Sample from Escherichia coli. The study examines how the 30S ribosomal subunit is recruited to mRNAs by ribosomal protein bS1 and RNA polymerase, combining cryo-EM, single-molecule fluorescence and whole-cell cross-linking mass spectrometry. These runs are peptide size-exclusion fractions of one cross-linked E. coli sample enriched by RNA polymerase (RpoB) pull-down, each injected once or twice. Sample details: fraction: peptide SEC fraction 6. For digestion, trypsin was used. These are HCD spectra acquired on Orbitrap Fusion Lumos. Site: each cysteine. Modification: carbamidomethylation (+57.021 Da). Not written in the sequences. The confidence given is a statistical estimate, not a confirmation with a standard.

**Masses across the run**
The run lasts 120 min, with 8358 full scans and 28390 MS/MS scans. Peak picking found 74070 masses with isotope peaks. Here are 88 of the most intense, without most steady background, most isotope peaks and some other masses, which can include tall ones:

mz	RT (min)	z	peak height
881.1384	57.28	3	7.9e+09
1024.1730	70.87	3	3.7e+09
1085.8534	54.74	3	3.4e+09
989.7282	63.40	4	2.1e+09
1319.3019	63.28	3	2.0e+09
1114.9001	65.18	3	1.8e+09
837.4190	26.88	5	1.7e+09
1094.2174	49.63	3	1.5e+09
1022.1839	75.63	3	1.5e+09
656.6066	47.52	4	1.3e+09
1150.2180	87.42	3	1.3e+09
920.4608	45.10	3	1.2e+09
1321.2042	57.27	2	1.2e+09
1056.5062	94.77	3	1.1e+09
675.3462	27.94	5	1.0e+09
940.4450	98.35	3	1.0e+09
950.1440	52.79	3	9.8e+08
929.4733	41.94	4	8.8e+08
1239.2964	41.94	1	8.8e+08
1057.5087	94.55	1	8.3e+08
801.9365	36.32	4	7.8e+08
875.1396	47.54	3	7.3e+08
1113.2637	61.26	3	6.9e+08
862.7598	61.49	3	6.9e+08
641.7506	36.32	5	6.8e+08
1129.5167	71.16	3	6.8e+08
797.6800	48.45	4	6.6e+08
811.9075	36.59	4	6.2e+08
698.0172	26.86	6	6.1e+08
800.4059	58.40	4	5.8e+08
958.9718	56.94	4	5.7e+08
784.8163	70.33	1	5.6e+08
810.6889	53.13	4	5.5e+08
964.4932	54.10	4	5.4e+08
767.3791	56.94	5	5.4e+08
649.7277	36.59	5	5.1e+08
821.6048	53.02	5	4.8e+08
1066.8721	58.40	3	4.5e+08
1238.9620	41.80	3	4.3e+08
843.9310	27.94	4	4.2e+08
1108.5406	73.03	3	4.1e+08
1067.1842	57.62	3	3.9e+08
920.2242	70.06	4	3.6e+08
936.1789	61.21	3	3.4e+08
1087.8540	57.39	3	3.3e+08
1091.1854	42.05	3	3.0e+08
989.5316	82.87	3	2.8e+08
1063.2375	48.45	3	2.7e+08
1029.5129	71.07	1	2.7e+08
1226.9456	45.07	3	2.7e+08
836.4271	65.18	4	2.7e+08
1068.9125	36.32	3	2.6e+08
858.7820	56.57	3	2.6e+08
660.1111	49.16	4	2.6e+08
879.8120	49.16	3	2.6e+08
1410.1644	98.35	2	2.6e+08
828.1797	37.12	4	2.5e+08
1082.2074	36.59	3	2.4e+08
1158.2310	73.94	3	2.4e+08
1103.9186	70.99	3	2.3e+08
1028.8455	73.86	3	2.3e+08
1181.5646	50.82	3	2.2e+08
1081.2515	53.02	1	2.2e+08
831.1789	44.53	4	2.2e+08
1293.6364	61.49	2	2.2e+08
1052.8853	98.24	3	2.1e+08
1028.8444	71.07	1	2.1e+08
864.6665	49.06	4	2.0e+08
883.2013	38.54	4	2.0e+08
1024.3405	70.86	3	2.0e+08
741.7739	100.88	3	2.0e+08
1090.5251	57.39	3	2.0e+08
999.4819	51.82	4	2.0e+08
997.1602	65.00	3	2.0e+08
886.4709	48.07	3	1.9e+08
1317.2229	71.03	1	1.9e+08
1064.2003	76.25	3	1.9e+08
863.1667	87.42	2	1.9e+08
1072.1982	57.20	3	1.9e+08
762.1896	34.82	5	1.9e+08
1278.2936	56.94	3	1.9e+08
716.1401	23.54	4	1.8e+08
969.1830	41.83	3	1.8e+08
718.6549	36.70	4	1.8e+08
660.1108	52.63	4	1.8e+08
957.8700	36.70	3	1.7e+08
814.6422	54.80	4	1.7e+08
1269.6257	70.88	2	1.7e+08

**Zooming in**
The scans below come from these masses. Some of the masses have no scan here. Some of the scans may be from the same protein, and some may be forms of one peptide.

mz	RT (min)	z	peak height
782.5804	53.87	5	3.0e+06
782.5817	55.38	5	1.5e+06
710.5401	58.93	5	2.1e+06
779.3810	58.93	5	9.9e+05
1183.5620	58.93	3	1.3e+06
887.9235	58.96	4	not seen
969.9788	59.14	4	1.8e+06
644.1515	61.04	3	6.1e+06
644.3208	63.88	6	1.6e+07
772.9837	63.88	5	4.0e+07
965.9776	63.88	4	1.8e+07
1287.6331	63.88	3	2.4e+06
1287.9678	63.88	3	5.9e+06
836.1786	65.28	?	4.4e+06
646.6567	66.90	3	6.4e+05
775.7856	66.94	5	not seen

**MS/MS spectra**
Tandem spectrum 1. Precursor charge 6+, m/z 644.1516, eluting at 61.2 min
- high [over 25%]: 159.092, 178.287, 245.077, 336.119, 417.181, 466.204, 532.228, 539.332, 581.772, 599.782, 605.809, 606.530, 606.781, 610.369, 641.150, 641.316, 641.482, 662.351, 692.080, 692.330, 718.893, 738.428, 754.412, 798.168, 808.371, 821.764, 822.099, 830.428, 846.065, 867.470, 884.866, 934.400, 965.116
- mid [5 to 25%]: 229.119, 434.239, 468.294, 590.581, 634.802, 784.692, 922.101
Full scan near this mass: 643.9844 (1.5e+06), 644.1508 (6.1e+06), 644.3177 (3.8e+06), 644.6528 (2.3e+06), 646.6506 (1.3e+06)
Ranked matches:
* MSM(ox)GHEVVGHWFN(-nh3)EEVKENLALLDEVEQAAHALK	less likely
* M(ox)SMGHEVVGHWFNEEVKEN(-nh3)LALLDEVEQAAHALK	less likely
* M(ox)SMGHEVVGHWFN(-nh3)EEVKENLALLDEVEQAAHALK	less likely
The fragments leave the site open.
Source protein: UPF0231 protein YacL (yacL, P0A8E6), if the peptide is right
Fragment annotation, assuming the first: [(468.29, "y4"), (539.33, "y5"), (610.37, "y6"), (738.43, "y7"), (867.47, "y8"), (434.24, "y8++"), (605.81, "y11++"), (662.35, "y12++"), (718.89, "y13++"), (754.41, "y14++"), (336.12, "b6-H2O++"), (532.23, "b10-H2O++"), (641.15, "p-H2O^6"), (641.32, "p-NH3^6"), (229.12, "internal EV"), (245.08, "internal DE"), (159.09, "imm. W"), (641.48, "p-NH3^6 M+1")]

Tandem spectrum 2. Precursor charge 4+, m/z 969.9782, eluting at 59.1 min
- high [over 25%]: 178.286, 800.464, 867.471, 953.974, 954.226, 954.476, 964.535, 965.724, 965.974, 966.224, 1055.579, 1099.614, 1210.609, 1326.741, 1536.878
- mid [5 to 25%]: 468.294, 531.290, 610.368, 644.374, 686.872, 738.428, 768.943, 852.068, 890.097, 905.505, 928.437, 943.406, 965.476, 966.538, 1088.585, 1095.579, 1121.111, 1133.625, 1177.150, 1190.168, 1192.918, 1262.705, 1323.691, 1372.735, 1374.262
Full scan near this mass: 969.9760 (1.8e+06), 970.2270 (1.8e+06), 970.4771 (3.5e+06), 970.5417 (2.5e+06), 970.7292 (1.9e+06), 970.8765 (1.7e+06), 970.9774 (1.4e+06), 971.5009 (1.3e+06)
Ranked matches:
* MSM(ox)GHEVVGHWFNEEVKENLALLDEVEQAAHALK	about even
* M(ox)SMGHEVVGHWFNEEVKENLALLDEVEQAAHALK	about even
The fragments leave the site open.
Source protein: UPF0231 protein YacL (yacL, P0A8E6)
Fragment annotation, assuming the first: [(468.29, "y4"), (610.37, "y6"), (738.43, "y7"), (867.47, "y8"), (966.54, "y9"), (1095.58, "y10"), (1210.61, "y11"), (1323.69, "y12"), (943.41, "b16++"), (852.07, "b22+++"), (953.97, "p-CH4SO++++"), (965.48, "p-H2O++++"), (965.72, "p-NH3++++"), (954.23, "p-CH4SO++++ M+1"), (954.48, "p-CH4SO++++ M+2"), (965.97, "p-NH3++++ M+1"), (966.22, "p-NH3++++ M+2")]

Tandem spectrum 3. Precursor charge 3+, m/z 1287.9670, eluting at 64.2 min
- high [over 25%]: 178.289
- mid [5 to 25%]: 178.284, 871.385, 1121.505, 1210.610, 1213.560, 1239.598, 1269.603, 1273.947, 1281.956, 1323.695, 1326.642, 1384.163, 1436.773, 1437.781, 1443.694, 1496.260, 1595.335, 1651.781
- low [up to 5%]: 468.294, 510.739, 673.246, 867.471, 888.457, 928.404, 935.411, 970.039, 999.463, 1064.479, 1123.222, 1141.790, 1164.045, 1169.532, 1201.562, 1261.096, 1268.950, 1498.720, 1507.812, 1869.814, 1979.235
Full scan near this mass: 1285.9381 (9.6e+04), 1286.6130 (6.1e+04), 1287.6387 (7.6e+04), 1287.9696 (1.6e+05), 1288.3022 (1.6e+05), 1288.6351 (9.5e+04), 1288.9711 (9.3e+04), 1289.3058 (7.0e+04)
Ranked matches:
* MSMGHEVVGHWFNEEVKEN(deam)LALLDEVEQAAHALK	more likely than not
* MSMGHEVVGHWFNEEVKENLALLDEVEQAAHALK isolated at M+1	less likely
A deamidated peptide is hard to tell from a heavier isotope of the unmodified one.
Source protein: UPF0231 protein YacL (yacL, P0A8E6), if the peptide is right
Fragment annotation, assuming the first: [(468.29, "y4"), (867.47, "y8"), (1210.61, "y11"), (1323.70, "y12"), (1436.77, "y13"), (1507.81, "y14"), (1496.26, "y26++"), (1595.34, "y28++"), (673.25, "b6"), (871.39, "b8"), (928.40, "b9"), (1869.81, "b16"), (935.41, "b16++"), (999.46, "b17++"), (1121.51, "b19++"), (1213.56, "b21++"), (1326.64, "b23++"), (1384.16, "b24++"), (1169.53, "b20-NH3++"), (1261.10, "b22-H2O++"), (1281.96, "p-H2O+++"), (1437.78, "y13 M+1")]

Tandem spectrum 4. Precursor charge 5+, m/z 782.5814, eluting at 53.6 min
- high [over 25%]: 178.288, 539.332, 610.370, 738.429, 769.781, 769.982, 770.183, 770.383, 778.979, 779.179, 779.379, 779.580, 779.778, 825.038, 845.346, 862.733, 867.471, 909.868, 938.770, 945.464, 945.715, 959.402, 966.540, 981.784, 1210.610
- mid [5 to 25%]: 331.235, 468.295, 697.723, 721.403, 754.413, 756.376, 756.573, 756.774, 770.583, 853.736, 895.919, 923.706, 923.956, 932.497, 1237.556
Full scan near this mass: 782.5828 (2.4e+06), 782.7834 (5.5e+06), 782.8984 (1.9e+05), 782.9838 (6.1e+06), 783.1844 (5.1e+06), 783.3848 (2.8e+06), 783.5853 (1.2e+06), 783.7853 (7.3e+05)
Ranked matches:
* MSM(ox)GHEVVGHW(diox)FNEEVKENLALLDEVEQAAHALK	less likely
* M(ox)SMGHEVVGHW(diox)FNEEVKENLALLDEVEQAAHALK	less likely
The fragments leave the site open.
Source protein: UPF0231 protein YacL (yacL, P0A8E6), if the peptide is right
Fragment annotation, assuming the first: [(331.24, "y3"), (468.30, "y4"), (539.33, "y5"), (610.37, "y6"), (738.43, "y7"), (867.47, "y8"), (966.54, "y9"), (1210.61, "y11"), (754.41, "y14++"), (932.50, "y17++"), (697.72, "y19+++"), (756.38, "y33^5"), (845.35, "b14++"), (909.87, "b15++"), (959.40, "b16++"), (825.04, "b21+++"), (862.73, "b22+++"), (938.77, "b24+++"), (981.78, "b25+++"), (721.40, "y7-NH3"), (769.78, "p-CH4SO^5"), (778.98, "p-H2O^5"), (779.18, "p-NH3^5"), (756.57, "y33^5 M+1"), (756.77, "y33^5 M+2"), (769.98, "p-CH4SO^5 M+1"), (770.18, "p-CH4SO^5 M+2"), (770.38, "p-CH4SO^5 M+3"), (779.38, "p-NH3^5 M+1"), (779.58, "p-NH3^5 M+2"), (779.78, "p-NH3^5 M+3")]

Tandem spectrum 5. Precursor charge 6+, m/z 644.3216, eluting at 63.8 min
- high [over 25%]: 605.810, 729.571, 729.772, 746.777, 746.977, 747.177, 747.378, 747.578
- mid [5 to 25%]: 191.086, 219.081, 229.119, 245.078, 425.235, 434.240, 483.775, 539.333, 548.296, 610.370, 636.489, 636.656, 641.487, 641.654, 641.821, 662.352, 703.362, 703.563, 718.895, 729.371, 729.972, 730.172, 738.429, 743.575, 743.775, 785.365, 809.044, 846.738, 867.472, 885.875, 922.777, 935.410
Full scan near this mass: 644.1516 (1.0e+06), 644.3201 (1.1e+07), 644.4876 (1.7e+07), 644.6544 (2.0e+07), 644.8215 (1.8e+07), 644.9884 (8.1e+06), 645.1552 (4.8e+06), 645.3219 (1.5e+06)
Ranked matches:
* MSMGHEVVGHWFNEEVKENLALLDEVEQAAHALK	highly likely
Source protein: UPF0231 protein YacL (yacL, P0A8E6)
Fragment annotation: [(539.33, "y5"), (610.37, "y6"), (738.43, "y7"), (867.47, "y8"), (434.24, "y8++"), (483.78, "y9++"), (548.30, "y10++"), (605.81, "y11++"), (662.35, "y12++"), (718.90, "y13++"), (219.08, "b2"), (885.88, "b15++"), (935.41, "b16++"), (785.37, "b20+++"), (809.04, "b21+++"), (846.74, "b22+++"), (922.78, "b24+++"), (425.24, "y8-H2O++"), (191.09, "a2"), (641.49, "p-NH3^6"), (641.65, "p-NH3^6 M+1"), (641.82, "p-NH3^6 M+2")]

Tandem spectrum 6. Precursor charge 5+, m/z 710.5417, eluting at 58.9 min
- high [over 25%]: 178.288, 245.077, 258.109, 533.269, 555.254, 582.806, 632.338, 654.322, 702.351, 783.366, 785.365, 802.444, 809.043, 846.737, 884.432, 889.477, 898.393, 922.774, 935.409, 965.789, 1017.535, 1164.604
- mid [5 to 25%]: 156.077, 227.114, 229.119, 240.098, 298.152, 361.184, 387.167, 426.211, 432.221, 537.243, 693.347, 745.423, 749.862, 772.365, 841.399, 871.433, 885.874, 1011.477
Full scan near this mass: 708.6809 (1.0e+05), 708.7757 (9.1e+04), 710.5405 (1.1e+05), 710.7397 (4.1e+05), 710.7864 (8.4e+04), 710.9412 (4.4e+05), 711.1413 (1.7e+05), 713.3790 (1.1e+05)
Compared with scan 5, the neutral mass is about 312.21 Da lighter. The peaks in common include that scan's b15++, b16++, b20+++, b21+++, b22+++ and b24+++. Moved by the same mass: that scan's y5 to 227.11 (y2 here), y6 to 298.15 (y3 here), y7 to 426.21 (y4 here), y8 to 555.25 (y5 here).
Ranked matches:
* MSMGHEVVGHWFNEEVKENLALLDEVEQAAH	highly likely
Source protein: UPF0231 protein YacL (yacL, P0A8E6)
Fragment annotation: [(156.08, "y1"), (227.11, "y2"), (298.15, "y3"), (426.21, "y4"), (555.25, "y5"), (654.32, "y6"), (783.37, "y7"), (898.39, "y8"), (1011.48, "y9"), (885.87, "b15++"), (935.41, "b16++"), (785.37, "b20+++"), (809.04, "b21+++"), (846.74, "b22+++"), (884.43, "b23+++"), (922.77, "b24+++"), (965.79, "b25+++"), (537.24, "y5-H2O"), (229.12, "internal EV"), (240.10, "internal EQ-H2O"), (245.08, "internal DE"), (258.11, "internal EQ")]

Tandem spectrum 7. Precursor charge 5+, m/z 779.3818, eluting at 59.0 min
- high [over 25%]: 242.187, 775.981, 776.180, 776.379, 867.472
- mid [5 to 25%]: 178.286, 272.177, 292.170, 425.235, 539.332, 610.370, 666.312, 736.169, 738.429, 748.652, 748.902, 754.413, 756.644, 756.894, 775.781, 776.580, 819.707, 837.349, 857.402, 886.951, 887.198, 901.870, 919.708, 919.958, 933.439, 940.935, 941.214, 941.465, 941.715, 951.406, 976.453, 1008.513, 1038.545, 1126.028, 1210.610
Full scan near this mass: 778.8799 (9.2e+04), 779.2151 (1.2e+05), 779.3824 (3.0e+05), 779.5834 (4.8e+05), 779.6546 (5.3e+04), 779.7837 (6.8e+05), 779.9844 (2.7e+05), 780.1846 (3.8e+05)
Relative to scan 5, the neutral mass is about 31.99 Da heavier. Recurring here: that scan's y5, y6, y7 and y8. Moved by the same mass, divided by the ion's charge: that scan's b15++ to 901.87, b16++ to 951.41, b21+++ to 819.71, b22+++ to 857.40, b24+++ to 933.44.
Ranked matches:
* M(ox)SM(ox)GHEVVGHWFNEEVKENLALLDEVEQAAHALK	highly likely
Source protein: UPF0231 protein YacL (yacL, P0A8E6)
Fragment annotation: [(539.33, "y5"), (610.37, "y6"), (738.43, "y7"), (867.47, "y8"), (1210.61, "y11"), (754.41, "y14++"), (837.35, "b14++"), (901.87, "b15++"), (951.41, "b16++"), (819.71, "b21+++"), (857.40, "b22+++"), (933.44, "b24+++"), (976.45, "b25+++"), (242.19, "y2-H2O"), (425.24, "y8-H2O++"), (775.78, "p-H2O^5"), (775.98, "p-NH3^5"), (776.18, "p-NH3^5 M+1"), (776.38, "p-NH3^5 M+2"), (776.58, "p-NH3^5 M+3")]

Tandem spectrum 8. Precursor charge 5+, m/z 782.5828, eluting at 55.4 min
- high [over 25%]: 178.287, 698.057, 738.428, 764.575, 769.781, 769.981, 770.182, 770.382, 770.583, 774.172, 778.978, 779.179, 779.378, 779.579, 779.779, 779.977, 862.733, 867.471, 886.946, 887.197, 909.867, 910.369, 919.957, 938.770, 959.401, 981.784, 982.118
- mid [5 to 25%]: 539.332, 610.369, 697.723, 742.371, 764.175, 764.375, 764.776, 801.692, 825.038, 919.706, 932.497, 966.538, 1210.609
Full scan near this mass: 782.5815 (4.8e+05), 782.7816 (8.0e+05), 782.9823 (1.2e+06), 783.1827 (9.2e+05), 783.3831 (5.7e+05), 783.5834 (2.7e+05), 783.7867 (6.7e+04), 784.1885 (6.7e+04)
Ranked matches:
* MSM(ox)GHEVVGHW(diox)FNEEVKENLALLDEVEQAAHALK	less likely
* M(ox)SMGHEVVGHW(diox)FNEEVKENLALLDEVEQAAHALK	less likely
The fragments leave the site open.
Source protein: UPF0231 protein YacL (yacL, P0A8E6), if the peptide is right
Fragment annotation, assuming the first: [(539.33, "y5"), (610.37, "y6"), (738.43, "y7"), (867.47, "y8"), (966.54, "y9"), (1210.61, "y11"), (932.50, "y17++"), (697.72, "y19+++"), (909.87, "b15++"), (959.40, "b16++"), (825.04, "b21+++"), (862.73, "b22+++"), (938.77, "b24+++"), (981.78, "b25+++"), (769.78, "p-CH4SO^5"), (778.98, "p-H2O^5"), (779.18, "p-NH3^5"), (698.06, "y19+++ M+1"), (769.98, "p-CH4SO^5 M+1"), (770.18, "p-CH4SO^5 M+2"), (770.38, "p-CH4SO^5 M+3"), (779.38, "p-NH3^5 M+1"), (779.58, "p-NH3^5 M+2"), (779.78, "p-NH3^5 M+3"), (910.37, "b15++ M+1"), (982.12, "b25+++ M+1")]

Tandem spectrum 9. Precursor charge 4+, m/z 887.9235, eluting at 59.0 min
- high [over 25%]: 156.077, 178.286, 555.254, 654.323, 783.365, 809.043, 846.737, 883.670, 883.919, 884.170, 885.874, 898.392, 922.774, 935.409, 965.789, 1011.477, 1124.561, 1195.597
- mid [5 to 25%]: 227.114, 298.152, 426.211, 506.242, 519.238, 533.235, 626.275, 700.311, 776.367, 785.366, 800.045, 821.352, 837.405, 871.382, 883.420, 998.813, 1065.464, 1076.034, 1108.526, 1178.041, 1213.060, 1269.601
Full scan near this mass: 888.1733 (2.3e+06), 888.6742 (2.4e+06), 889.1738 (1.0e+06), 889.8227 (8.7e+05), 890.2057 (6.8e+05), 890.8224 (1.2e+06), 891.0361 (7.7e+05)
The same neutral mass as scan 6, at another charge and at about the same time. Recurring here: that scan's y2, y3, y4, y5, y6, y7, y8 and y9.
Ranked matches:
* MSMGHEVVGHWFNEEVKENLALLDEVEQAAH	almost certain
Source protein: UPF0231 protein YacL (yacL, P0A8E6)
Fragment annotation: [(156.08, "y1"), (227.11, "y2"), (298.15, "y3"), (426.21, "y4"), (555.25, "y5"), (654.32, "y6"), (783.37, "y7"), (898.39, "y8"), (1011.48, "y9"), (506.24, "y9++"), (1124.56, "y10"), (1195.60, "y11"), (1076.03, "y19++"), (871.38, "b8"), (1065.46, "b10"), (533.24, "b10++"), (626.28, "b11++"), (821.35, "b14++"), (885.87, "b15++"), (935.41, "b16++"), (785.37, "b20+++"), (1213.06, "b21++"), (809.04, "b21+++"), (1269.60, "b22++"), (846.74, "b22+++"), (922.77, "b24+++"), (965.79, "b25+++"), (998.81, "b26+++"), (883.42, "p-H2O++++"), (883.67, "p-NH3++++"), (883.92, "p-NH3++++ M+1"), (884.17, "p-NH3++++ M+2")]

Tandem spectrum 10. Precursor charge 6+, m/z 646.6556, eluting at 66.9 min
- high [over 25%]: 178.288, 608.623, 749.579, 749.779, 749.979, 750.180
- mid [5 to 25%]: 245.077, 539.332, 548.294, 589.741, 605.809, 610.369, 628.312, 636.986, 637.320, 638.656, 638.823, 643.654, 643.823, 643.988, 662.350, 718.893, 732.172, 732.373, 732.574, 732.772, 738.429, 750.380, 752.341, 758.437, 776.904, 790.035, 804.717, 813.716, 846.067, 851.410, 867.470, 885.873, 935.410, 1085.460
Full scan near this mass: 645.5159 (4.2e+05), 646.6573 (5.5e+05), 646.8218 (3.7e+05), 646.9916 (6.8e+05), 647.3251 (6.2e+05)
Ranked matches:
* MSMGHEVVGHWFNEEVKE(me)NLALLDEVEQAAHALK	less likely
Source protein: UPF0231 protein YacL (yacL, P0A8E6), if the peptide is right
Fragment annotation: [(539.33, "y5"), (610.37, "y6"), (738.43, "y7"), (867.47, "y8"), (548.29, "y10++"), (605.81, "y11++"), (662.35, "y12++"), (718.89, "y13++"), (885.87, "b15++"), (935.41, "b16++"), (752.34, "b19+++"), (790.04, "b20+++"), (813.72, "b21+++"), (851.41, "b22+++"), (643.65, "p-H2O^6"), (643.82, "p-NH3^6"), (643.99, "p-NH3^6 M+1")]

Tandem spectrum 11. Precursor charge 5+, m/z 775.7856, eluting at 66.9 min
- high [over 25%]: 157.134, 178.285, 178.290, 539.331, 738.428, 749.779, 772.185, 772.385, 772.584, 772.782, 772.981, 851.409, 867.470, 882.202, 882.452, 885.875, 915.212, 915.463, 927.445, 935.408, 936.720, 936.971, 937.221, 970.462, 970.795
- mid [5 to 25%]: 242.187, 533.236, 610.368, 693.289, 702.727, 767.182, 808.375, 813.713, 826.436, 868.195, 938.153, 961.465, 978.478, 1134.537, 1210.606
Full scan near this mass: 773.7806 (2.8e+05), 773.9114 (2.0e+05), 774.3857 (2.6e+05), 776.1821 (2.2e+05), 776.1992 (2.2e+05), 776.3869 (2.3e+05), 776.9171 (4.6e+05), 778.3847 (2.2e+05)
Ranked matches:
* MSMGHEVVGHWFNEEVKE(me)NLALLDEVEQAAHALK	less likely
Source protein: UPF0231 protein YacL (yacL, P0A8E6), if the peptide is right
Fragment annotation: [(539.33, "y5"), (610.37, "y6"), (738.43, "y7"), (867.47, "y8"), (1210.61, "y11"), (826.44, "y22+++"), (533.24, "b10++"), (885.88, "b15++"), (935.41, "b16++"), (813.71, "b21+++"), (851.41, "b22+++"), (927.45, "b24+++"), (970.46, "b25+++"), (242.19, "y2-H2O"), (772.19, "p-H2O^5"), (772.39, "p-NH3^5"), (772.58, "p-NH3^5 M+1"), (772.78, "p-NH3^5 M+2"), (772.98, "p-NH3^5 M+3"), (970.80, "b25+++ M+1")]

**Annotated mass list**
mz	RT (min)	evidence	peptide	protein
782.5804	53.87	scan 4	MSM(ox)GHEVVGHW(diox)FNEEVKENLALLDEVEQAAHALK (only a guess)	yacL, if the peptide is right
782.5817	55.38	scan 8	MSM(ox)GHEVVGHW(diox)FNEEVKENLALLDEVEQAAHALK (only a guess)	yacL, if the peptide is right
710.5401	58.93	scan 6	MSMGHEVVGHWFNEEVKENLALLDEVEQAAH	yacL
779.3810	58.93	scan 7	M(ox)SM(ox)GHEVVGHWFNEEVKENLALLDEVEQAAHALK	yacL
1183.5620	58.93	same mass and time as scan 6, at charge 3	MSMGHEVVGHWFNEEVKENLALLDEVEQAAH	yacL
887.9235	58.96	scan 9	MSMGHEVVGHWFNEEVKENLALLDEVEQAAH	yacL
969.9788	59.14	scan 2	MSM(ox)GHEVVGHWFNEEVKENLALLDEVEQAAHALK (site uncertain)	yacL
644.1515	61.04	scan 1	MSM(ox)GHEVVGHWFN(-nh3)EEVKENLALLDEVEQAAHALK (only a guess)	yacL, if the peptide is right
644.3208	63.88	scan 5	MSMGHEVVGHWFNEEVKENLALLDEVEQAAHALK	yacL
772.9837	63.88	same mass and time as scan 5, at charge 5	MSMGHEVVGHWFNEEVKENLALLDEVEQAAHALK	yacL
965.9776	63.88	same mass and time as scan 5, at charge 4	MSMGHEVVGHWFNEEVKENLALLDEVEQAAHALK	yacL
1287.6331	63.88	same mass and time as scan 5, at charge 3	MSMGHEVVGHWFNEEVKENLALLDEVEQAAHALK	yacL
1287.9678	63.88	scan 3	MSMGHEVVGHWFNEEVKEN(deam)LALLDEVEQAAHALK (uncertain)	yacL, if the peptide is right
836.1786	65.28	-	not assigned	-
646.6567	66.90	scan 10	MSMGHEVVGHWFNEEVKE(me)NLALLDEVEQAAHALK (only a guess)	yacL, if the peptide is right
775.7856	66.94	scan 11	MSMGHEVVGHWFNEEVKE(me)NLALLDEVEQAAHALK (only a guess)	yacL, if the peptide is right

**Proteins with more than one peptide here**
- Scans 2, 5, 6, 7 and 9: 2 peptides of UPF0231 protein YacL (yacL, P0A8E6). These scans cover residues 17-50 of its 120 residues. Scans 1, 3, 4, 8, 10 and 11 may belong here too.